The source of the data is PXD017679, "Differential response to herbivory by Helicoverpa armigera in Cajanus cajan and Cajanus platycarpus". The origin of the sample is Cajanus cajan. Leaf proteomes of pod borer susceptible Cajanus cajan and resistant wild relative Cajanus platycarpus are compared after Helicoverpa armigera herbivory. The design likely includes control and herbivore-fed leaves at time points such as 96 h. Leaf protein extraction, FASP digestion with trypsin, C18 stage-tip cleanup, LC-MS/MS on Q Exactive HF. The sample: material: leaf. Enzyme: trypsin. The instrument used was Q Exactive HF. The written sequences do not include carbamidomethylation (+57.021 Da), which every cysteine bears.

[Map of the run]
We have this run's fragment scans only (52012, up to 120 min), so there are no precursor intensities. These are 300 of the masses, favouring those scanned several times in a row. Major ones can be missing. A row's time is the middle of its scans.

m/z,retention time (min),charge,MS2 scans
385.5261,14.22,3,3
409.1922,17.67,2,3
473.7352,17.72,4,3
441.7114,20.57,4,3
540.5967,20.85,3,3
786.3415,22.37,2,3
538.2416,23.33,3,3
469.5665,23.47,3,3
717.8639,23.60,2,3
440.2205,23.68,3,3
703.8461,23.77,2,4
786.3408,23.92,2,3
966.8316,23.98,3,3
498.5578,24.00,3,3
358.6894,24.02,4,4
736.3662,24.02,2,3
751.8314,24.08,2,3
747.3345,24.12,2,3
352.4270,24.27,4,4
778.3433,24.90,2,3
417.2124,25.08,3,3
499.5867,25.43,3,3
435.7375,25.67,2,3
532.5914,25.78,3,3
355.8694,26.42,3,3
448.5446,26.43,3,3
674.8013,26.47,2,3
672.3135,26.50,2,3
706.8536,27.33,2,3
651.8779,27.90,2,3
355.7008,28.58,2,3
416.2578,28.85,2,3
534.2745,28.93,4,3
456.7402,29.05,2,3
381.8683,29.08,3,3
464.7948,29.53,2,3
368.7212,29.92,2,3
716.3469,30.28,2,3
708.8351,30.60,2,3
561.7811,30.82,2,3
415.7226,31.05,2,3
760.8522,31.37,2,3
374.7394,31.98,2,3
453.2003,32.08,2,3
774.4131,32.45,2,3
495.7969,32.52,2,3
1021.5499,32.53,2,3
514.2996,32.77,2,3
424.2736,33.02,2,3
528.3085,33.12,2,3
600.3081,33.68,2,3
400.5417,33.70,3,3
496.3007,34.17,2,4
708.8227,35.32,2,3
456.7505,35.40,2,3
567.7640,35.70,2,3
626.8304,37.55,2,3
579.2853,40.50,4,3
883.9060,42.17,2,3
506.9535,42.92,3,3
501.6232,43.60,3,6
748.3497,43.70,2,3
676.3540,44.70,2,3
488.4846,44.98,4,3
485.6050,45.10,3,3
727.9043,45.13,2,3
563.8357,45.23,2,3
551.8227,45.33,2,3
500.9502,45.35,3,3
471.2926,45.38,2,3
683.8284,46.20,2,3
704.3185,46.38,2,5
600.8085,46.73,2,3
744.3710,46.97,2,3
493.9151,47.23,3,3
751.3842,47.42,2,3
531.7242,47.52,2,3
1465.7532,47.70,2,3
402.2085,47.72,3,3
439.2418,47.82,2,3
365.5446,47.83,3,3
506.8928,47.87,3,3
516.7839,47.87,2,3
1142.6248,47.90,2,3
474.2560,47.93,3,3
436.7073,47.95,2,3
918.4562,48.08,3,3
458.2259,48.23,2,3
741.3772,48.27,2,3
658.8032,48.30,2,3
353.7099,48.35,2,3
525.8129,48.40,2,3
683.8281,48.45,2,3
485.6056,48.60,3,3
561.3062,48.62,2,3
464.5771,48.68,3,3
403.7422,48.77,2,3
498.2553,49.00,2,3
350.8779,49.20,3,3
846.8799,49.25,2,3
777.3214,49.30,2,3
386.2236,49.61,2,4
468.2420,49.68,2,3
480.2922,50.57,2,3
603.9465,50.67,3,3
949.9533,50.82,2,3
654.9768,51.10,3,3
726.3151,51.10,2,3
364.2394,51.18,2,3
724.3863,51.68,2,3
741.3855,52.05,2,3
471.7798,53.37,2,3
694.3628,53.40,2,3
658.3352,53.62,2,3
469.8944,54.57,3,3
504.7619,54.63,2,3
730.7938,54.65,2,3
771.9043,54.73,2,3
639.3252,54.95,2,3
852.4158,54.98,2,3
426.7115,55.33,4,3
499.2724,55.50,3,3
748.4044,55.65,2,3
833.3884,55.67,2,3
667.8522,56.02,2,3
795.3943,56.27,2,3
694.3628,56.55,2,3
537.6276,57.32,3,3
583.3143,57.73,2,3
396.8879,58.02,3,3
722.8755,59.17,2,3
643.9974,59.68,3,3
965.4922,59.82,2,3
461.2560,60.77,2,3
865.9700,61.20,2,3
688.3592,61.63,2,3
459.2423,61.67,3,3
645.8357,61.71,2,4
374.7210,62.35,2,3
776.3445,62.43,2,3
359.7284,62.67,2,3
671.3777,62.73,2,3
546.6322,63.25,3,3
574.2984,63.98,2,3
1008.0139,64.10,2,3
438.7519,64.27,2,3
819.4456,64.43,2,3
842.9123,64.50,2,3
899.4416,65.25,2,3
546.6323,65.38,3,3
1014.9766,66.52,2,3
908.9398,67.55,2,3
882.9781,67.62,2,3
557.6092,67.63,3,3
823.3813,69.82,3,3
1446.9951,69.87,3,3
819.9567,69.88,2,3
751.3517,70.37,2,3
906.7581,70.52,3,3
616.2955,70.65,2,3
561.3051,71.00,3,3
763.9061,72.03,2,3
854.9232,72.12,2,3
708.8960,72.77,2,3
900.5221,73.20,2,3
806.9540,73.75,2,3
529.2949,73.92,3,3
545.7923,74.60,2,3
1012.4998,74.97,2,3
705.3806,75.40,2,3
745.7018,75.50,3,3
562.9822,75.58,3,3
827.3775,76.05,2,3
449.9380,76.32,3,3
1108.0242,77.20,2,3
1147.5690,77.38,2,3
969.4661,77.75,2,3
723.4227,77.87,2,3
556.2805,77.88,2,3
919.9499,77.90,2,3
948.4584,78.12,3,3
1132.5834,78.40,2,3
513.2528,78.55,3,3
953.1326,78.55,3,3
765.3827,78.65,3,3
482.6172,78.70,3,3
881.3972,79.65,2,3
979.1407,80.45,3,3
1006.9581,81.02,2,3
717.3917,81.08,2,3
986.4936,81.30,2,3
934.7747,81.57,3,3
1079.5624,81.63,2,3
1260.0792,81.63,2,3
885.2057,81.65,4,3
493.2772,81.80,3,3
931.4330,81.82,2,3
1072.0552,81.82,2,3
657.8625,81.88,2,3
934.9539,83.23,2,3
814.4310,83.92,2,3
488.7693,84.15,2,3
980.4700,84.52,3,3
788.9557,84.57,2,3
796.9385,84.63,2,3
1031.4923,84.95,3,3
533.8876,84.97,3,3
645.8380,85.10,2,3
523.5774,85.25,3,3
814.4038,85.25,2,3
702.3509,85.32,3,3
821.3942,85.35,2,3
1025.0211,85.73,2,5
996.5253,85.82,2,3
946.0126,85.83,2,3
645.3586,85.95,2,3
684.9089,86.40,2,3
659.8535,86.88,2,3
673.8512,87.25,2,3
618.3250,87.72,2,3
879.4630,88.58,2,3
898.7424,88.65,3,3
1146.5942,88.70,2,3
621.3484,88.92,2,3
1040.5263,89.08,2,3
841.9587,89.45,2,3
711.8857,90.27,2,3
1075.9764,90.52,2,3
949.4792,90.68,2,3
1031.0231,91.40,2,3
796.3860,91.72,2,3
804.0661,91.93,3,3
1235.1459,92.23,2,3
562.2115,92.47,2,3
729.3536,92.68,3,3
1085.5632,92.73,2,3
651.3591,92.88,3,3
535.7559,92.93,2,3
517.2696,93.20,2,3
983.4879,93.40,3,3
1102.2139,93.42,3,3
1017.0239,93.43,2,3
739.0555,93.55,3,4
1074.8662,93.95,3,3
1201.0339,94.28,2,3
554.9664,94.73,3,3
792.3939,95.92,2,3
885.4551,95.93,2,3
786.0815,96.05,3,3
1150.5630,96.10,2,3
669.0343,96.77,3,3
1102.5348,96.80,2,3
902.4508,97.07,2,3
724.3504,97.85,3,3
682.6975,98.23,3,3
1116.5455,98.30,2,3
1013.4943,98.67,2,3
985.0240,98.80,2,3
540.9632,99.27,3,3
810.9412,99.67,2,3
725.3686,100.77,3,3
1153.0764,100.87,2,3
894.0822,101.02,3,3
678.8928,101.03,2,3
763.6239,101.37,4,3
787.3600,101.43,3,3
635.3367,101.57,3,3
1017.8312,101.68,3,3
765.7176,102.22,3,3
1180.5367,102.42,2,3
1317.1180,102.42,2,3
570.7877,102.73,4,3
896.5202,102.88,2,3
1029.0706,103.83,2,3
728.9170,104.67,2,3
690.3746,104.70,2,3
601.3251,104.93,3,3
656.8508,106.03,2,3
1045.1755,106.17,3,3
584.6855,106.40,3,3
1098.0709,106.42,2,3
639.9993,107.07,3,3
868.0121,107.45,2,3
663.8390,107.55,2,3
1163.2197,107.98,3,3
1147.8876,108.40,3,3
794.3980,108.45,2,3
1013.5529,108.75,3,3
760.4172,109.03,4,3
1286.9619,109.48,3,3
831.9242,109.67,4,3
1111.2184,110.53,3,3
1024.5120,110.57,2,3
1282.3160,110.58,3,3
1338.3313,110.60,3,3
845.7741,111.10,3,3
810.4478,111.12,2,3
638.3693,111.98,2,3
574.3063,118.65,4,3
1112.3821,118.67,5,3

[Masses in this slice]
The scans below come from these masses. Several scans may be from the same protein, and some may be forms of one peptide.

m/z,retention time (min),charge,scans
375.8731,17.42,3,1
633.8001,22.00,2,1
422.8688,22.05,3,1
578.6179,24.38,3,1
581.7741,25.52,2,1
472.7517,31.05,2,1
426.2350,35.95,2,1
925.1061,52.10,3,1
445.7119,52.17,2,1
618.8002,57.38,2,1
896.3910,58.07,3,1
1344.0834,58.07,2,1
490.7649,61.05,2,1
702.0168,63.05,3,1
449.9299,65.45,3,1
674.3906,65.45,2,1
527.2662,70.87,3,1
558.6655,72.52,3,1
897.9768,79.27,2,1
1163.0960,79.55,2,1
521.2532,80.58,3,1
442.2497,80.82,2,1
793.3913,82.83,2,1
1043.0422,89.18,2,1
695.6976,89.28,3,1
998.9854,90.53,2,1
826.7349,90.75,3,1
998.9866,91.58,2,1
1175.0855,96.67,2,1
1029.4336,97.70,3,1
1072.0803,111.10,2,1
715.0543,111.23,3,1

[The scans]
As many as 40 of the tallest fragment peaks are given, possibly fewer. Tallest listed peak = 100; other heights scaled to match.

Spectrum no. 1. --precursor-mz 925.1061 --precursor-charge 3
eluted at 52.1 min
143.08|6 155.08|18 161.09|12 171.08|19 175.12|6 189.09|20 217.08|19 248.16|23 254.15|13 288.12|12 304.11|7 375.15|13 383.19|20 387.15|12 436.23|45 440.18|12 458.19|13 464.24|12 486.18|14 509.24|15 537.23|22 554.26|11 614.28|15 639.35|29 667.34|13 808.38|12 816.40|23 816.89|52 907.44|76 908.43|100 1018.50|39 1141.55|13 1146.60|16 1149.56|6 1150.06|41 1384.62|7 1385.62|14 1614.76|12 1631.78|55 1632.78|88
Call: TSTDAPGVENGIPESGDKPLQTDTDTK [0.90]
Protein: 97 kDa heat shock protein (KK1_000392, A0A151SHH7)
Marked peaks:
161.09,a(2)+
171.08,b(2)-H2O+
189.09,b(2)+
248.16,y(2)+
254.15,internal-PGV
288.12,internal-TDA
304.11,internal-STD
375.15,internal-STDA
383.19,internal-PGVE
387.15,b(4)-H2O+
458.19,b(5)-H2O+
464.24,y(4)+
486.18,internal-PESGD
554.26,internal-PGVENG
614.28,internal-PESGDK
808.38,y(7)+
816.40,y(15)++
1018.50,y(9)+
1146.60,y(10)+
1149.56,y(22)++
1614.76,y(15)-NH3+
1631.78,y(15)+
1632.78,y(15)+ M+1

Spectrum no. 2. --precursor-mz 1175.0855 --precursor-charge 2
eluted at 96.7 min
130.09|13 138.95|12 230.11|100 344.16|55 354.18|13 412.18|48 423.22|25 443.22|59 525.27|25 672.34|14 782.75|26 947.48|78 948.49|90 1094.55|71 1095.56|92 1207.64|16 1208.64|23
Call: TQNVVEDDQIIFPNEAIFEK [0.90]
Protein: Proteasomal ubiquitin receptor ADRM1 (KK1_023896, A0A151TKG9)
Marked peaks:
130.09,y(1)-NH3+
230.11,b(2)+
344.16,b(3)+
412.18,internal-PNEA
423.22,y(3)+
443.22,b(4)+
525.27,b(5)-NH3+
672.34,internal-PNEAIF
947.48,y(8)+
948.49,y(8)+ M+1
1094.55,y(9)+
1095.56,y(9)+ M+1
1207.64,y(10)+
1208.64,y(10)+ M+1

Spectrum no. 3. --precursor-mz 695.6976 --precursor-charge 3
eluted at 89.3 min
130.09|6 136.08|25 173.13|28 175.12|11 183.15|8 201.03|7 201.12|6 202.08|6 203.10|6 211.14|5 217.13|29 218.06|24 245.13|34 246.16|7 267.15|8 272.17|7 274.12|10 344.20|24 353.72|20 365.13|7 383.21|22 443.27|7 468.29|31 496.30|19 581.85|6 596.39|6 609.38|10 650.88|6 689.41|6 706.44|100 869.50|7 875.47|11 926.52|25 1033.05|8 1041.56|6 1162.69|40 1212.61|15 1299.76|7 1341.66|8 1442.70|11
Call: SLPFVVTEGNDGYPLIHAR [0.99]
Protein: 97 kDa heat shock protein (KK1_000392, A0A151SHH7)
Marked peaks:
136.08,Imm-Y
173.13,a(2)+
175.12,y(1)+
183.15,internal-LP-CO
201.12,b(2)+
211.14,internal-LP
217.13,internal-PF-CO
245.13,internal-PF
246.16,y(2)+
344.20,internal-PFV
353.72,y(6)++
383.21,y(3)+
443.27,internal-PFVV
496.30,y(4)+
609.38,y(5)+
689.41,y(6)-NH3+
706.44,y(6)+
869.50,y(7)+
926.52,y(8)+
1041.56,y(9)+
1212.61,y(11)+
1341.66,y(12)+
1442.70,y(13)+

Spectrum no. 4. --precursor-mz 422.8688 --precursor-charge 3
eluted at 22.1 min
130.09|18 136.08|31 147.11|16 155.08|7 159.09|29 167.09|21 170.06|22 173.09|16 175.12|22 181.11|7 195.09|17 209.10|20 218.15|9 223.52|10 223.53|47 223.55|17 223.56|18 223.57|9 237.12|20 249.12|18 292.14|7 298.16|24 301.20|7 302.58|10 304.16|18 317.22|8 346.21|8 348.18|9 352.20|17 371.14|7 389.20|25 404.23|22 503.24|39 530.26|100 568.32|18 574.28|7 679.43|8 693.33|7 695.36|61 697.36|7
Call: RTMNASECVAK [0.99]
Protein: 97 kDa heat shock protein (KK1_000392, A0A151SHH7)
Marked peaks:
130.09,y(1)-NH3+
147.11,y(1)+
218.15,y(2)+
317.22,y(3)+
389.20,b(3)+
503.24,b(4)+
574.28,b(5)+
693.33,y(6)+

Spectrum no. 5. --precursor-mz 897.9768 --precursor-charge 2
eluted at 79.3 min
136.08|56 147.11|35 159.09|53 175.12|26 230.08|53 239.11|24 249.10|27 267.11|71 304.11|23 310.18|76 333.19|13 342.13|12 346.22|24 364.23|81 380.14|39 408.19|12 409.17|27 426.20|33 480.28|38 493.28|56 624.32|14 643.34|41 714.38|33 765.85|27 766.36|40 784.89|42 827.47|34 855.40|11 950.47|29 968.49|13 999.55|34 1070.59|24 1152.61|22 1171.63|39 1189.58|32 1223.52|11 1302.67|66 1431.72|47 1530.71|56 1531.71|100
Call: LIHEMTATALAYGIYK [0.99]
Protein: 97 kDa heat shock protein (KK1_000392, A0A151SHH7)
Marked peaks:
136.08,Imm-Y
147.11,y(1)+
239.11,internal-HE-CO
249.10,internal-HE-H2O
267.11,internal-HE
310.18,y(2)+
346.22,b(3)-H2O+
364.23,b(3)+
480.28,y(4)+
493.28,b(4)+
624.32,b(5)+
643.34,y(5)+
714.38,y(6)+
784.89,y(14)++
827.47,y(7)+
950.47,b(9)-H2O+
968.49,b(9)+
999.55,y(9)+
1070.59,y(10)+
1152.61,b(11)+
1171.63,y(11)+
1302.67,y(12)+
1431.72,y(13)+

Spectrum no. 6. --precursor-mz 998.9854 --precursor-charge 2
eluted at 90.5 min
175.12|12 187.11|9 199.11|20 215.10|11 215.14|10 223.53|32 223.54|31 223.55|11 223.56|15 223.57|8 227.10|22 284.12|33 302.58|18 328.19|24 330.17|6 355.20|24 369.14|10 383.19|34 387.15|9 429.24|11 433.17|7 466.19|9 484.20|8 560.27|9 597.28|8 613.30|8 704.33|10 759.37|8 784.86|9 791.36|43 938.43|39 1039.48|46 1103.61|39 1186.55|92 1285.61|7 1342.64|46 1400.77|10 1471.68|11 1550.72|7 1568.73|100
Call: VDLTPEGVFTFSGSAGAADR [0.99]
Protein: Co-chaperone protein p23 (KK1_027229, A0A151S880)
Marked peaks:
175.12,y(1)+
187.11,a(2)+
199.11,internal-TP
215.10,b(2)+
215.14,internal-LT
227.10,internal-PE
284.12,internal-PEG
328.19,b(3)+
330.17,internal-DLT
383.19,internal-PEGV
429.24,b(4)+
560.27,y(6)+
704.33,y(8)+
784.86,y(16)++
791.36,y(9)+
938.43,y(10)+
1039.48,y(11)+
1186.55,y(12)+
1285.61,y(13)+
1342.64,y(14)+
1471.68,y(15)+
1550.72,y(16)-H2O+
1568.73,y(16)+

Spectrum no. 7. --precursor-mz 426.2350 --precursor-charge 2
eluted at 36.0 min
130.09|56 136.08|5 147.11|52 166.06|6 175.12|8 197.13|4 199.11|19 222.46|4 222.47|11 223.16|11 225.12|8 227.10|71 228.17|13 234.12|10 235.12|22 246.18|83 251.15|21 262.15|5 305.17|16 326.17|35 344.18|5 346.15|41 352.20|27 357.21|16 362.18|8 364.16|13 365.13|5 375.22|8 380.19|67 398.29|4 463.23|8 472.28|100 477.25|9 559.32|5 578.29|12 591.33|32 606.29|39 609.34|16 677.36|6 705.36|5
Call: (ac)-SLHPEVK [0.99]
Protein: Co-chaperone protein p23 (KK1_027229, A0A151S880)
Marked peaks:
130.09,y(1)-NH3+
147.11,y(1)+
199.11,internal-PE-CO
223.16,internal-LH-CO
225.12,b(2)-H2O+
227.10,internal-PE
228.17,y(2)-H2O+
235.12,internal-HP
246.18,y(2)+
251.15,internal-LH
305.17,y(5)++
326.17,internal-PEV
344.18,b(6)-H2O++
346.15,internal-HPE-H2O
352.20,a(3)+
357.21,y(3)-H2O+
362.18,b(3)-H2O+
364.16,internal-HPE
375.22,y(3)+
380.19,b(3)+
463.23,internal-HPEV
472.28,y(4)+
477.25,b(4)+
578.29,a(5)+
591.33,y(5)-H2O+
606.29,b(5)+
609.34,y(5)+
677.36,a(6)+
705.36,b(6)+

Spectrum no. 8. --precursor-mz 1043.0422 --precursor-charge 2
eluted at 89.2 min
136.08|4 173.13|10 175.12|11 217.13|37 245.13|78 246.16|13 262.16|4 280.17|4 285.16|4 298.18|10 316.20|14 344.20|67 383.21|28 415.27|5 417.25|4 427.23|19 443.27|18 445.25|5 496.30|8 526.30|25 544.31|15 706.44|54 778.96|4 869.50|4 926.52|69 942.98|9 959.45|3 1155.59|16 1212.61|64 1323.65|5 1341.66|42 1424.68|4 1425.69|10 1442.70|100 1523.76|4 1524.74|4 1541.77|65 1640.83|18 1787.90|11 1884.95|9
The same neutral mass as scan 3, in a different charge state and at about the same time. Recurring here: scan 3's y(3)+, y(4)+, y(6)+, y(7)+, y(8)+, y(11)+, y(12)+ and y(13)+.
Call: SLPFVVTEGNDGYPLIHAR [0.99]
Protein: 97 kDa heat shock protein (KK1_000392, A0A151SHH7)
Marked peaks:
136.08,Imm-Y
173.13,a(2)+
175.12,y(1)+
217.13,internal-PF-CO
245.13,internal-PF
246.16,y(2)+
280.17,b(3)-H2O+
298.18,b(3)+
344.20,internal-PFV
383.21,y(3)+
417.25,a(4)+
427.23,b(4)-H2O+
443.27,internal-PFVV
445.25,b(4)+
496.30,y(4)+
526.30,b(5)-H2O+
544.31,b(5)+
706.44,y(6)+
869.50,y(7)+
926.52,y(8)+
942.98,y(17)++
1155.59,y(10)+
1212.61,y(11)+
1323.65,y(12)-H2O+
1341.66,y(12)+
1424.68,y(13)-H2O+
1442.70,y(13)+
1523.76,y(14)-H2O+
1524.74,y(14)-NH3+
1541.77,y(14)+
1640.83,y(15)+
1787.90,y(16)+
1884.95,y(17)+

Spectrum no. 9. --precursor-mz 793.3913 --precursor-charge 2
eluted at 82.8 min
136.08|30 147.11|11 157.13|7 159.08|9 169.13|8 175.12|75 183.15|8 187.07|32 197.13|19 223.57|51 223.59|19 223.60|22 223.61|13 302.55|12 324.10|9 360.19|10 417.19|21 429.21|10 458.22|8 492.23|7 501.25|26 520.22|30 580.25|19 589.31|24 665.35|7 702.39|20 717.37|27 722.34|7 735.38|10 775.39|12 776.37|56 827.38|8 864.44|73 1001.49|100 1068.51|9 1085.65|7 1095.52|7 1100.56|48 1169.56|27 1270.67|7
Call: GEEGLVHFQWLDR [0.99]
Protein: Proteasomal ubiquitin receptor ADRM1 (KK1_023896, A0A151TKG9)
Marked peaks:
159.08,a(2)+
175.12,y(1)+
187.07,b(2)+
501.25,y(7)++
589.31,y(4)+
717.37,y(5)+
722.34,b(7)+
864.44,y(6)+
1001.49,y(7)+
1100.56,y(8)+
1270.67,y(10)+

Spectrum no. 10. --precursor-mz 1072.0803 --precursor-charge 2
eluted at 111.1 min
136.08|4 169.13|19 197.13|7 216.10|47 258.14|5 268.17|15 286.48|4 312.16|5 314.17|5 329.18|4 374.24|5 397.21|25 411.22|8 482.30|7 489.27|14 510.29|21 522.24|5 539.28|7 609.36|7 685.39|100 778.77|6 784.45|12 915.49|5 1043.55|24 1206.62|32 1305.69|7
Call: TNIPVAELVYGAMVPVDVQK [0.99]
Protein: 97 kDa heat shock protein (KK1_000392, A0A151SHH7)
Marked peaks:
136.08,Imm-Y
169.13,internal-PV-CO
197.13,internal-PV
216.10,b(2)+
258.14,y(2)-NH3+
268.17,internal-PVA
312.16,b(3)-NH3+
314.17,internal-AEL
329.18,b(3)+
374.24,y(3)+
397.21,internal-PVAE
411.22,internal-VPVD
489.27,y(4)+
510.29,internal-PVAEL
539.28,internal-PVDVQ
609.36,internal-PVAELV
685.39,y(6)+
784.45,y(7)+
915.49,y(8)+
1043.55,y(10)+
1206.62,y(11)+
1305.69,y(12)+

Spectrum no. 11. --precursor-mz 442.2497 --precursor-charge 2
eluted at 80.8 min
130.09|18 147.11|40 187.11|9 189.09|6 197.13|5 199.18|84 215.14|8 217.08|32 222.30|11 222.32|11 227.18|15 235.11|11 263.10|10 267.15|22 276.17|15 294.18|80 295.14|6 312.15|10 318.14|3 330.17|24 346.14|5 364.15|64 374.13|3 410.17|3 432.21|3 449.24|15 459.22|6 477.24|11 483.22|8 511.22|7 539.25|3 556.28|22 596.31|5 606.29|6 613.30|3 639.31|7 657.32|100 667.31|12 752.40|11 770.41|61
Call: ILTDFFK [0.98]
Protein: 97 kDa heat shock protein (KK1_000392, A0A151SHH7)
Marked peaks:
130.09,y(1)-NH3+
147.11,y(1)+
189.09,internal-TD-CO
197.13,internal-LT-H2O
199.18,a(2)+
215.14,internal-LT
217.08,internal-TD
227.18,b(2)+
235.11,internal-DF-CO
263.10,internal-DF
267.15,internal-FF-CO
276.17,y(2)-H2O+
294.18,y(2)+
295.14,internal-FF
312.15,internal-LTD-H2O
330.17,internal-LTD
346.14,internal-TDF-H2O
364.15,internal-TDF
410.17,internal-DFF
477.24,internal-LTDF
511.22,internal-TDFF
539.25,y(4)-NH3+
556.28,y(4)+
639.31,y(5)-H2O+
657.32,y(5)+
752.40,y(6)-H2O+
770.41,y(6)+

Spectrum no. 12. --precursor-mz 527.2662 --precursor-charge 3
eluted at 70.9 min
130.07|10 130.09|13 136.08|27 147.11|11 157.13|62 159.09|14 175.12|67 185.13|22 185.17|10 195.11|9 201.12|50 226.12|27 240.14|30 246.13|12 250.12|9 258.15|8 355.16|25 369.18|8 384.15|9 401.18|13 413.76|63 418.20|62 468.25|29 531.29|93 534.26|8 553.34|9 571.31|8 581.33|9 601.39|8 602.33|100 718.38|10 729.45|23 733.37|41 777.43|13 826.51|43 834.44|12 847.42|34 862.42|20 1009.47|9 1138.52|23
Call: ALEKEFEMALQDR [0.99]
Protein: 97 kDa heat shock protein (KK1_000392, A0A151SHH7)
Marked peaks:
157.13,a(2)+
175.12,y(1)+
185.13,b(2)+
240.14,internal-EK-H2O
258.15,internal-EK
401.18,y(3)-NH3+
418.20,y(3)+
531.29,y(4)+
534.26,internal-EKEF
571.31,b(5)+
602.33,y(5)+
718.38,b(6)+
733.37,y(6)+
847.42,b(7)+
862.42,y(7)+
1009.47,y(8)+
1138.52,y(9)+

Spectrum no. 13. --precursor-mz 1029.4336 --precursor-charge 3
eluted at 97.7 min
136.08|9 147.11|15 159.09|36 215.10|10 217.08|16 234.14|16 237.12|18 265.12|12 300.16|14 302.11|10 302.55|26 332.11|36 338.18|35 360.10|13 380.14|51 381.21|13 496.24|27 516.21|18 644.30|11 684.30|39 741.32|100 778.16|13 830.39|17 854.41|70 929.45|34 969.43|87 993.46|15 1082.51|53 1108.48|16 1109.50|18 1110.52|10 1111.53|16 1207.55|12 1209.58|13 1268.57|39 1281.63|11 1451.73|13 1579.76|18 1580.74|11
Call: VDWDKWVDEDEDDGNGELDLGGMDFSK [0.99]
Protein: Co-chaperone protein p23 (KK1_027229, A0A151S880)
Marked peaks:
147.11,y(1)+
159.09,Imm-W
215.10,b(2)+
234.14,y(2)+
300.16,internal-GEL
302.11,internal-DW
360.10,internal-DED
381.21,y(3)+
496.24,y(4)+
516.21,b(4)+
644.30,b(5)+
684.30,y(6)+
741.32,y(7)+
830.39,b(6)+
854.41,y(8)+
929.45,b(7)+
969.43,y(9)+
1082.51,y(10)+
1268.57,y(12)+

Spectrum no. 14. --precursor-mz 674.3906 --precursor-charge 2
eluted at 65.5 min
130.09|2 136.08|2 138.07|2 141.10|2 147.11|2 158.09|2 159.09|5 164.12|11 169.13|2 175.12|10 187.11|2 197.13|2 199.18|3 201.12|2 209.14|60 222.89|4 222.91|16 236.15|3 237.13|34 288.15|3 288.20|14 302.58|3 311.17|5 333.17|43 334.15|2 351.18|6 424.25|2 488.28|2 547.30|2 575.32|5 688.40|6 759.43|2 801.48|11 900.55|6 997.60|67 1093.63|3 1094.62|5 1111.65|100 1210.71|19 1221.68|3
Call: HVNPVLLSAEIR [0.99]
Protein: 97 kDa heat shock protein (KK1_000392, A0A151SHH7)
Marked peaks:
158.09,y(1)-NH3+
169.13,internal-PV-CO
175.12,y(1)+
197.13,internal-PV
201.12,internal-LS
209.14,a(2)+
237.13,b(2)+
288.20,y(2)+
311.17,internal-VNP
333.17,b(3)-H2O+
334.15,b(3)-NH3+
351.18,b(3)+
424.25,internal-NPVL
488.28,y(4)+
547.30,b(5)+
575.32,y(5)+
688.40,y(6)+
801.48,y(7)+
900.55,y(8)+
997.60,y(9)+
1093.63,y(10)-H2O+
1094.62,y(10)-NH3+
1111.65,y(10)+
1210.71,y(11)+

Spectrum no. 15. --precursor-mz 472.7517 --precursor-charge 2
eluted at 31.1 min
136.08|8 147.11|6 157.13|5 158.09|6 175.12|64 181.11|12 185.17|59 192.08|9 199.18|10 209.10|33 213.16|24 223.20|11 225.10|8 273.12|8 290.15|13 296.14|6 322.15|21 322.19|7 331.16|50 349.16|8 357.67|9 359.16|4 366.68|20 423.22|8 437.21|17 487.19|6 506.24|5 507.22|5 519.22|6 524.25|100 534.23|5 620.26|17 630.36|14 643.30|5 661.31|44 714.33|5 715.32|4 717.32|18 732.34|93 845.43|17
Call: VLAHSFDR [0.99]
Protein: 97 kDa heat shock protein (KK1_000392, A0A151SHH7)
Marked peaks:
158.09,y(1)-NH3+
175.12,y(1)+
181.11,internal-AH-CO
185.17,a(2)+
209.10,internal-AH
213.16,b(2)+
225.10,internal-HS
273.12,y(2)-NH3+
290.15,y(2)+
296.14,internal-AHS
322.15,y(5)-H2O++
322.19,internal-LAH
331.16,y(5)++
357.67,y(6)-H2O++
366.68,y(6)++
423.22,y(7)++
437.21,y(3)+
487.19,internal-HSFD
506.24,y(4)-H2O+
507.22,y(4)-NH3+
524.25,y(4)+
643.30,y(5)-H2O+
661.31,y(5)+
714.33,y(6)-H2O+
715.32,y(6)-NH3+
732.34,y(6)+
845.43,y(7)+

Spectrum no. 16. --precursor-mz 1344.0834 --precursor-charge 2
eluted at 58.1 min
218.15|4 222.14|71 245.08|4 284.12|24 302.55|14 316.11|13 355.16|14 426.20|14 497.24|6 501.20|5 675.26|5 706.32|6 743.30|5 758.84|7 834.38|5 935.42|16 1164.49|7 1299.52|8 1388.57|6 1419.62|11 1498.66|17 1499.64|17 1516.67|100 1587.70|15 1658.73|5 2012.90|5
Call: MDIDEAPADAAAPPASNDTGANMQDAK [0.90]
Protein: 97 kDa heat shock protein (KK1_000392, A0A151SHH7)
Marked peaks:
218.15,y(2)+
245.08,internal-DE
284.12,internal-PAD
316.11,internal-DEA
355.16,internal-APAD
426.20,internal-PADAA
497.24,internal-PADAAA
675.26,b(6)+
706.32,y(6)+
758.84,y(15)++
834.38,y(8)+
935.42,y(9)+
1164.49,y(11)+
1419.62,y(14)+
1498.66,y(15)-H2O+
1499.64,y(15)-NH3+
1516.67,y(15)+
1587.70,y(16)+
1658.73,y(17)+
2012.90,y(21)+

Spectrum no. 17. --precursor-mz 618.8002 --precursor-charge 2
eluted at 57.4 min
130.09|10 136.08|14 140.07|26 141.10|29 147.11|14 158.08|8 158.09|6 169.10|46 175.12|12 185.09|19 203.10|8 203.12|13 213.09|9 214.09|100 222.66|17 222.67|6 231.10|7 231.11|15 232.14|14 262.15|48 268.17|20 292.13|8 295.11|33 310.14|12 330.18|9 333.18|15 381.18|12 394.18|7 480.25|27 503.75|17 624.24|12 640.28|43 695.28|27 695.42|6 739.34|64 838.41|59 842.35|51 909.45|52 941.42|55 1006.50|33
Call: ETPAVVCFGEK [0.99]
Protein: 97 kDa heat shock protein (KK1_000392, A0A151SHH7)
Marked peaks:
130.09,y(1)-NH3+
147.11,y(1)+
203.10,a(2)+
213.09,b(2)-H2O+
231.10,b(2)+
268.17,internal-PAV
310.14,b(3)-H2O+
333.18,y(3)+
381.18,b(4)-H2O+
480.25,y(4)+
503.75,y(9)++
640.28,y(5)+
739.34,y(6)+
838.41,y(7)+
909.45,y(8)+
1006.50,y(9)+
Probable second peptide in the scan: FM(ox)VFACSDSR (2+, m/z 618.26): y(1)+ 175.12, y(2)+ 262.15, b(2)+ 295.11, b(3)+ 394.18, y(5)+ 624.24, y(6)+ 695.28, y(7)+ 842.35, y(8)+ 941.42

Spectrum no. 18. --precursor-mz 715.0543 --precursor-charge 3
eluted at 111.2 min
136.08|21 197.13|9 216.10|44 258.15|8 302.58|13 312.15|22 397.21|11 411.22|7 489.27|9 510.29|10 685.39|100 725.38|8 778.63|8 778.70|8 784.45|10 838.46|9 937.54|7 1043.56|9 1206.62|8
The same neutral mass as scan 10, in a different charge state and at about the same time. The peaks in common include scan 10's b(2)+, y(4)+, y(6)+, y(7)+, y(10)+ and y(11)+.
Call: TNIPVAELVYGAMVPVDVQK [0.90]
Protein: 97 kDa heat shock protein (KK1_000392, A0A151SHH7)
Marked peaks:
136.08,Imm-Y
197.13,internal-PV
216.10,b(2)+
258.15,y(2)-NH3+
312.15,b(3)-NH3+
397.21,internal-PVAE
411.22,internal-VPVD
489.27,y(4)+
510.29,internal-PVAEL
685.39,y(6)+
725.38,b(7)+
784.45,y(7)+
838.46,b(8)+
937.54,b(9)+
1043.56,y(10)+
1206.62,y(11)+

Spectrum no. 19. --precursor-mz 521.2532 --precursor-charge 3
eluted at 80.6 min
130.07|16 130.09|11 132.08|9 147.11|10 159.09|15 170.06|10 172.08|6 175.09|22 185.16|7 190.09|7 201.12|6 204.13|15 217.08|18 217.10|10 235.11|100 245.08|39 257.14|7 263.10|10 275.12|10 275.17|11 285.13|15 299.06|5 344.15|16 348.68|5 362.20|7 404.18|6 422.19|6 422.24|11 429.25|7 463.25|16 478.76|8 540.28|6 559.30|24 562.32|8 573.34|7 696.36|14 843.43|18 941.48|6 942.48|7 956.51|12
Call: DFDEVLFHHFAGK [0.99]
Protein: 97 kDa heat shock protein (KK1_000392, A0A151SHH7)
Marked peaks:
130.09,y(1)-NH3+
147.11,y(1)+
204.13,y(2)+
217.08,internal-DE-CO
235.11,a(2)+
245.08,internal-DE
257.14,internal-FH-CO
263.10,b(2)+
275.12,internal-HH
275.17,y(3)+
285.13,internal-FH
344.15,internal-DEV
348.68,y(6)++
422.19,internal-FHH
422.24,y(4)+
478.76,y(8)++
559.30,y(5)+
696.36,y(6)+
843.43,y(7)+
956.51,y(8)+

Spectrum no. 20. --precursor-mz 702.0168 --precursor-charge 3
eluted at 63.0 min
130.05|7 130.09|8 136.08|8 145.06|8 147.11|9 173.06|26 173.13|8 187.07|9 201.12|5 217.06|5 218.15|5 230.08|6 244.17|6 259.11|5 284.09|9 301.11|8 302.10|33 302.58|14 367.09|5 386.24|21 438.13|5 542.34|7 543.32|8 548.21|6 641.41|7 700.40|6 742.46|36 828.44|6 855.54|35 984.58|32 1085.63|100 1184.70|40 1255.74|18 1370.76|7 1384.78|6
Call: DGEFGNNDAVTEITVRPAAK [0.99]
Protein: Patellin-3 (KK1_029267, A0A151S2I8)
Marked peaks:
130.09,y(1)-NH3+
145.06,a(2)+
147.11,y(1)+
173.06,b(2)+
187.07,internal-GE
201.12,y(2)-NH3+
218.15,y(2)+
230.08,internal-ND
284.09,b(3)-H2O+
301.11,internal-NDA
302.10,b(3)+
386.24,y(4)+
542.34,y(5)+
543.32,y(10)++
641.41,y(6)+
742.46,y(7)+
828.44,y(16)++
855.54,y(8)+
984.58,y(9)+
1085.63,y(10)+
1184.70,y(11)+
1255.74,y(12)+
1370.76,y(13)+

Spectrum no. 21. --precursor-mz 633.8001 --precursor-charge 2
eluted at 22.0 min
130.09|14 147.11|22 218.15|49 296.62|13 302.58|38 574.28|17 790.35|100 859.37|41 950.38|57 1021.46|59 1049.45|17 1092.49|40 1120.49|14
The same neutral mass as scan 4, in a different charge state and at about the same time. Shared peaks include that scan's b(5)+, y(1)+ and y(2)+.
Call: RTMNASECVAK [0.99]
Protein: 97 kDa heat shock protein (KK1_000392, A0A151SHH7)
Marked peaks:
130.09,y(1)-NH3+
147.11,y(1)+
218.15,y(2)+
574.28,b(5)+
790.35,b(7)+
950.38,b(8)+
1021.46,a(9)+
1049.45,b(9)+
1092.49,a(10)+
1120.49,b(10)+

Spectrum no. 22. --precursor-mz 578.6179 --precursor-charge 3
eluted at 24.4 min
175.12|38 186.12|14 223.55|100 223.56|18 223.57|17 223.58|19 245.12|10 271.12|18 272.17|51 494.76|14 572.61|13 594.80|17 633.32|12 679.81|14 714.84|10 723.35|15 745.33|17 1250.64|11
Call: unidentified

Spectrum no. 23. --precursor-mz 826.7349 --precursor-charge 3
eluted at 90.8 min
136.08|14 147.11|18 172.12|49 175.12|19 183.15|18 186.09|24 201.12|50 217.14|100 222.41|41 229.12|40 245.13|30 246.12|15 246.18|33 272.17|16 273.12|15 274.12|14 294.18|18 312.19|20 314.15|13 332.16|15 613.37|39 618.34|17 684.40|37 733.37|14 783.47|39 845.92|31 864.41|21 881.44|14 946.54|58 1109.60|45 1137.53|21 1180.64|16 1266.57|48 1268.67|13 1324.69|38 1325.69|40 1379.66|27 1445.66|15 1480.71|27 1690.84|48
Call: MLSANAEAPLTIECLMDEKDVK [0.99]
Protein: 97 kDa heat shock protein (KK1_000392, A0A151SHH7)
Marked peaks:
147.11,y(1)+
186.09,internal-AN
201.12,internal-LS
217.14,a(2)+
245.13,b(2)+
246.18,y(2)+
273.12,internal-SAN
294.18,internal-PLT-H2O
312.19,internal-PLT
314.15,b(3)-H2O+
332.16,b(3)+
618.34,y(5)+
733.37,y(6)+
845.92,y(14)++
864.41,y(7)+
881.44,y(15)++
1137.53,y(9)+
1266.57,y(10)+
1379.66,y(11)+
1480.71,y(12)+
1690.84,y(14)+

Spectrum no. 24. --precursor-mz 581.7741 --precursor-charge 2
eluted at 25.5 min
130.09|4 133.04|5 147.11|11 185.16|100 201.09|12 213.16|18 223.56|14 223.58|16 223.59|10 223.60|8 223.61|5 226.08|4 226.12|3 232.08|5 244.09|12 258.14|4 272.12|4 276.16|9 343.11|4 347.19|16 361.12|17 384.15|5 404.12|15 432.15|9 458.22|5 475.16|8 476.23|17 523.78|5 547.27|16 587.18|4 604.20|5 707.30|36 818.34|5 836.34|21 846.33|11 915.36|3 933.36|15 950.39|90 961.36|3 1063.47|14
Call: VINECAEAEK [0.99]
Protein: 97 kDa heat shock protein (KK1_000392, A0A151SHH7)
Marked peaks:
130.09,y(1)-NH3+
133.04,Imm-C(cam)
147.11,y(1)+
185.16,a(2)+
201.09,internal-AE
213.16,b(2)+
226.08,internal-NE-H2O
232.08,internal-CA
244.09,internal-NE
258.14,y(2)-H2O+
272.12,internal-AEA
276.16,y(2)+
343.11,internal-ECA-H2O
347.19,y(3)+
361.12,internal-ECA
404.12,internal-NEC
432.15,internal-CAEA
458.22,y(4)-H2O+
475.16,internal-NECA
476.23,y(4)+
547.27,y(5)+
707.30,y(6)+
818.34,y(7)-H2O+
836.34,y(7)+
933.36,y(8)-NH3+
950.39,y(8)+
1063.47,y(9)+

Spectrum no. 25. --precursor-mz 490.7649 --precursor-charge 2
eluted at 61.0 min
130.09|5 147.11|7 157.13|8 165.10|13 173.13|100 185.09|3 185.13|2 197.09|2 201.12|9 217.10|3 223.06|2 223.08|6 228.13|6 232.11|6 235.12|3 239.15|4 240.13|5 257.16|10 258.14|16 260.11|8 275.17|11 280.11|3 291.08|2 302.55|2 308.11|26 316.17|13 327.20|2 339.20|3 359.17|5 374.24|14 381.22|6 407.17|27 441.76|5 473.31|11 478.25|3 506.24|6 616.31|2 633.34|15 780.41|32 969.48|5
Call: SIFCVVQK [0.99]
Protein: Co-chaperone protein p23 (KK1_027229, A0A151S880)
Marked peaks:
130.09,y(1)-NH3+
147.11,y(1)+
173.13,a(2)+
201.12,b(2)+
228.13,internal-VQ
232.11,internal-CV-CO
257.16,y(2)-H2O+
258.14,y(2)-NH3+
260.11,internal-CV
275.17,y(2)+
280.11,internal-FC-CO
308.11,internal-FC
327.20,internal-VVQ
359.17,internal-CVV
374.24,y(3)+
407.17,internal-FCV
473.31,y(4)+
506.24,internal-FCVV
616.31,y(5)-NH3+
633.34,y(5)+
780.41,y(6)+

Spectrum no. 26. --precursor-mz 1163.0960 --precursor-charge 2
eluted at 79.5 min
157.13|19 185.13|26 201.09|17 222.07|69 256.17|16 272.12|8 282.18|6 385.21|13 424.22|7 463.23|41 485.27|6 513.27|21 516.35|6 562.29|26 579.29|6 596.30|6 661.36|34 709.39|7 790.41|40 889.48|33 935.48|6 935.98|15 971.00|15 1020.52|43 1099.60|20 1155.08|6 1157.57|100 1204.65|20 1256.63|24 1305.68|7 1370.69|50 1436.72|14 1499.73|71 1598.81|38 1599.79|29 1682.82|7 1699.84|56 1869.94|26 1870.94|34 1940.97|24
Call: AVAEAGLTIENVHMVEVVGSGSR [0.90]
Protein: 97 kDa heat shock protein (KK1_000392, A0A151SHH7)
Marked peaks:
201.09,internal-AE
256.17,internal-VVG
272.12,internal-AEA
385.21,internal-EVVG
424.22,b(5)-H2O+
463.23,y(5)+
562.29,y(6)+
579.29,y(11)++
661.36,y(7)+
790.41,y(8)+
889.48,y(9)+
1020.52,y(10)+
1157.57,y(11)+
1256.63,y(12)+
1305.68,b(13)+
1370.69,y(13)+
1436.72,b(14)+
1499.73,y(14)+

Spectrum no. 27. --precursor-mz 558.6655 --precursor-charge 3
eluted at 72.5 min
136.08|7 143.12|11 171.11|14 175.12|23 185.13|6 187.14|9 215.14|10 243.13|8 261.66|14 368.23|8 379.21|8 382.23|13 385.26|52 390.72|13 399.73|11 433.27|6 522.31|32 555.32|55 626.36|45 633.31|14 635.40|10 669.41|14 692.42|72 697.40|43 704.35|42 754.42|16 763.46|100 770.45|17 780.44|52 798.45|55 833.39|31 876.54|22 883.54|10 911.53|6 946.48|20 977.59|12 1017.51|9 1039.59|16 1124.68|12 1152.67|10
Call: RAVLDAATIAGLHPLR [0.99]
Protein: 97 kDa heat shock protein (KK1_000392, A0A151SHH7)
Marked peaks:
175.12,y(1)+
185.13,internal-IA
187.14,internal-TI-CO
215.14,internal-TI
261.66,y(4)++
368.23,y(3)-NH3+
379.21,internal-AGLH
382.23,y(7)++
385.26,y(3)+
390.72,b(8)-H2O++
399.73,b(8)++
522.31,y(4)+
555.32,b(5)+
626.36,b(6)+
635.40,y(5)+
669.41,a(7)+
692.42,y(6)+
697.40,b(7)+
763.46,y(7)+
770.45,a(8)+
780.44,b(8)-H2O+
798.45,b(8)+
876.54,y(8)+
883.54,a(9)+
911.53,b(9)+
977.59,y(9)+
1039.59,b(11)+
1124.68,a(12)+
1152.67,b(12)+
Probable second peptide in the scan: VALEACVQAR (2+, m/z 558.80): b(2)+ 171.11, y(5)+ 633.31, y(6)+ 704.35, y(7)+ 833.39, y(8)+ 946.48, y(9)+ 1017.51

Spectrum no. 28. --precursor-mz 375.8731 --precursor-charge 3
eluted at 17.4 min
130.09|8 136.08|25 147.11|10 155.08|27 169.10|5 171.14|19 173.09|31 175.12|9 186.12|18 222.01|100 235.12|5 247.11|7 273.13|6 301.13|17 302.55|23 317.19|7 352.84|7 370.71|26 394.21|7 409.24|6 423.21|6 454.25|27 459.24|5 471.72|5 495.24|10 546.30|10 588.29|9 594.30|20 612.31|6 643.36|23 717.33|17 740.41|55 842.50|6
Call: AEGKPPHYVK [0.99]
Protein: Co-chaperone protein p23 (KK1_027229, A0A151S880)
Marked peaks:
130.09,y(1)-NH3+
136.08,Imm-Y
147.11,y(1)+
173.09,a(2)+
370.71,y(6)++
409.24,y(3)+
495.24,internal-PPHY
546.30,y(4)+
594.30,internal-PPHYV
643.36,y(5)+
740.41,y(6)+

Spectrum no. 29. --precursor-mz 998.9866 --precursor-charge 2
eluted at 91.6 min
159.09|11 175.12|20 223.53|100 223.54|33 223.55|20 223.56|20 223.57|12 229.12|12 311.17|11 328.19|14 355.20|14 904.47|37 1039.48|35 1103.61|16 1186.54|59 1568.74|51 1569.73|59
Same precursor as scan 6. Recurring here: that scan's b(3)+, y(1)+, y(11)+, y(12)+ and y(16)+.
Call: VDLTPEGVFTFSGSAGAADR [0.90]
Protein: Co-chaperone protein p23 (KK1_027229, A0A151S880)
Marked peaks:
175.12,y(1)+
328.19,b(3)+
1039.48,y(11)+
1186.54,y(12)+
1568.74,y(16)+
1569.73,y(16)+ M+1

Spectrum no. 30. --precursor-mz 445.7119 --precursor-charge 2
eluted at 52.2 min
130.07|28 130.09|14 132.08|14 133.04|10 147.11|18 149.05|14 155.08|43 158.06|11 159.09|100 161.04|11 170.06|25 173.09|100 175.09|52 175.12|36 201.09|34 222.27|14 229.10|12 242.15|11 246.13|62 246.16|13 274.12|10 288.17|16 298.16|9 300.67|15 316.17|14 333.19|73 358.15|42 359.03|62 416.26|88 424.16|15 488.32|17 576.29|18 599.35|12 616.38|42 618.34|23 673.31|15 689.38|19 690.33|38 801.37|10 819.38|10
Call: AENGWWK [0.95]
Protein: Co-chaperone protein p23 (KK1_027229, A0A151S880)
Marked peaks:
130.09,y(1)-NH3+
147.11,y(1)+
159.09,Imm-W
173.09,a(2)+
201.09,b(2)+
316.17,y(2)-NH3+
333.19,y(2)+
358.15,internal-NGW
576.29,y(4)+
673.31,y(5)-NH3+
690.33,y(5)+
801.37,y(6)-H2O+
819.38,y(6)+

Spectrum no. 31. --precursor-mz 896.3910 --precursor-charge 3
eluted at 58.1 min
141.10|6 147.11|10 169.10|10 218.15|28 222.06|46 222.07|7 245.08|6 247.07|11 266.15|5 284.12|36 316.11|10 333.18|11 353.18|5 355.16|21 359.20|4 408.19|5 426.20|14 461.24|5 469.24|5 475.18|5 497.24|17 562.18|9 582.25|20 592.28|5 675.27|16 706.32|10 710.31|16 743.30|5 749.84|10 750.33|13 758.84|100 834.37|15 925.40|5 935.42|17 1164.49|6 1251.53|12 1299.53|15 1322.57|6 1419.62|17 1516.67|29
The same neutral mass as scan 16, at another charge and at about the same time. Shared peaks include that scan's y(2)+, y(6)+, y(8)+, y(9)+, y(11)+, y(14)+, y(15)+ and y(15)++.
Call: MDIDEAPADAAAPPASNDTGANMQDAK [0.99]
Protein: 97 kDa heat shock protein (KK1_000392, A0A151SHH7)
Marked peaks:
141.10,internal-AP-CO
147.11,y(1)+
169.10,internal-AP
218.15,y(2)+
245.08,internal-DE
247.07,b(2)+
266.15,internal-APP
284.12,internal-PAD
316.11,internal-DEA
333.18,y(3)+
353.18,internal-PPAS
355.16,internal-APAD
426.20,internal-PADAA
461.24,y(4)+
475.18,b(4)+
497.24,internal-PADAAA
582.25,internal-PPASND
592.28,y(5)+
675.27,b(6)+
706.32,y(6)+
710.31,y(14)++
749.84,y(15)-H2O++
750.33,y(15)-NH3++
758.84,y(15)++
834.37,y(8)+
935.42,y(9)+
1164.49,y(11)+
1251.53,y(12)+
1322.57,y(13)+
1419.62,y(14)+
1516.67,y(15)+

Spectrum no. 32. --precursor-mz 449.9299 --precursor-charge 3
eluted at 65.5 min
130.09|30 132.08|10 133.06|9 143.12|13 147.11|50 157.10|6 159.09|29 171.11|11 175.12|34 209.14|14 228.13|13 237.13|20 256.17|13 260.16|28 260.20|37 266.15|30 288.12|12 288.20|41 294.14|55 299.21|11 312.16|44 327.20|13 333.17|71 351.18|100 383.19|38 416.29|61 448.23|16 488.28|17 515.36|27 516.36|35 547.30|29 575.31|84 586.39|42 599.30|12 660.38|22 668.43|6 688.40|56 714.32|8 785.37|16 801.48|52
The same neutral mass as scan 14, at another charge and at about the same time. The peaks in common include scan 14's b(3)+, b(5)+, y(1)+, y(2)+, y(4)+, y(5)+, y(6)+ and y(7)+.
Call: HVNPVLLSAEIR [0.99]
Protein: 97 kDa heat shock protein (KK1_000392, A0A151SHH7)
Marked peaks:
175.12,y(1)+
209.14,a(2)+
237.13,b(2)+
288.12,internal-SAE
288.20,y(2)+
333.17,b(3)-H2O+
351.18,b(3)+
448.23,b(4)+
488.28,y(4)+
547.30,b(5)+
575.31,y(5)+
660.38,b(6)+
688.40,y(6)+
801.48,y(7)+

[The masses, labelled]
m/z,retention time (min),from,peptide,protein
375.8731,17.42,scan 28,AEGKPPHYVK,Co-chaperone protein p23 (A0A151S880)
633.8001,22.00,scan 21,RTMNASECVAK,97 kDa heat shock protein (A0A151SHH7)
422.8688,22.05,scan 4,RTMNASECVAK,97 kDa heat shock protein (A0A151SHH7)
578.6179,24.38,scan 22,no label,-
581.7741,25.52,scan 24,VINECAEAEK,97 kDa heat shock protein (A0A151SHH7)
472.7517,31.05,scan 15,VLAHSFDR,97 kDa heat shock protein (A0A151SHH7)
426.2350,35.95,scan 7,(ac)-SLHPEVK,Co-chaperone protein p23 (A0A151S880)
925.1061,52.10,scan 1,TSTDAPGVENGIPESGDKPLQTDTDTK,97 kDa heat shock protein (A0A151SHH7)
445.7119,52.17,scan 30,AENGWWK,Co-chaperone protein p23 (A0A151S880)
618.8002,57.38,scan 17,ETPAVVCFGEK,97 kDa heat shock protein (A0A151SHH7)
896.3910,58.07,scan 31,MDIDEAPADAAAPPASNDTGANMQDAK,97 kDa heat shock protein (A0A151SHH7)
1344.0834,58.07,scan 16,MDIDEAPADAAAPPASNDTGANMQDAK,97 kDa heat shock protein (A0A151SHH7)
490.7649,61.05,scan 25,SIFCVVQK,Co-chaperone protein p23 (A0A151S880)
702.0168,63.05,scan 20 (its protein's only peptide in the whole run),DGEFGNNDAVTEITVRPAAK,Patellin-3 (A0A151S2I8) (rests on one peptide)
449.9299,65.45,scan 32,HVNPVLLSAEIR,97 kDa heat shock protein (A0A151SHH7)
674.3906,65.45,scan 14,HVNPVLLSAEIR,97 kDa heat shock protein (A0A151SHH7)
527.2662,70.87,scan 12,ALEKEFEMALQDR,97 kDa heat shock protein (A0A151SHH7)
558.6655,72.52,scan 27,RAVLDAATIAGLHPLR,97 kDa heat shock protein (A0A151SHH7)
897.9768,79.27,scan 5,LIHEMTATALAYGIYK,97 kDa heat shock protein (A0A151SHH7)
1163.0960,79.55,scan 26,AVAEAGLTIENVHMVEVVGSGSR,97 kDa heat shock protein (A0A151SHH7)
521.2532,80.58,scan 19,DFDEVLFHHFAGK,97 kDa heat shock protein (A0A151SHH7)
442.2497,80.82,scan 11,ILTDFFK,97 kDa heat shock protein (A0A151SHH7)
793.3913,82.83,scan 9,GEEGLVHFQWLDR,Proteasomal ubiquitin receptor ADRM1 (A0A151TKG9)
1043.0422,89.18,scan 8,SLPFVVTEGNDGYPLIHAR,97 kDa heat shock protein (A0A151SHH7)
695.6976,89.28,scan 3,SLPFVVTEGNDGYPLIHAR,97 kDa heat shock protein (A0A151SHH7)
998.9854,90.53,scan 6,VDLTPEGVFTFSGSAGAADR,Co-chaperone protein p23 (A0A151S880)
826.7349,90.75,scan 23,MLSANAEAPLTIECLMDEKDVK,97 kDa heat shock protein (A0A151SHH7)
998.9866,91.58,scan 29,VDLTPEGVFTFSGSAGAADR,Co-chaperone protein p23 (A0A151S880)
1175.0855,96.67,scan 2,TQNVVEDDQIIFPNEAIFEK,Proteasomal ubiquitin receptor ADRM1 (A0A151TKG9)
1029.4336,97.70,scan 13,VDWDKWVDEDEDDGNGELDLGGMDFSK,Co-chaperone protein p23 (A0A151S880)
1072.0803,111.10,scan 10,TNIPVAELVYGAMVPVDVQK,97 kDa heat shock protein (A0A151SHH7)
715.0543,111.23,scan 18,TNIPVAELVYGAMVPVDVQK,97 kDa heat shock protein (A0A151SHH7)

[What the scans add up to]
- Scans 1, 3, 4, 5, 8, 10, 11, 12, 14, 15, 16, 17, 18, 19, 21, 23, 24, 26, 27, 31 and 32: 16 peptides of 97 kDa heat shock protein (KK1_000392, A0A151SHH7). These scans cover residues 34-44, 86-104, 154-185, 220-227, 233-245, 274-295, 321-343, 350-356, 361-371, 520-573, 582-614, 736-745 and 760-771 of its 849 residues.
- Scans 2 and 9: 2 peptides of Proteasomal ubiquitin receptor ADRM1 (KK1_023896, A0A151TKG9). These scans cover residues 45-77 of its 321 residues.
- Scans 6, 7, 13, 25, 28, 29 and 30: 6 peptides of Co-chaperone protein p23 (KK1_027229, A0A151S880). These scans cover residues 1-7, 29-48, 73-87 and 92-128 of its 173 residues.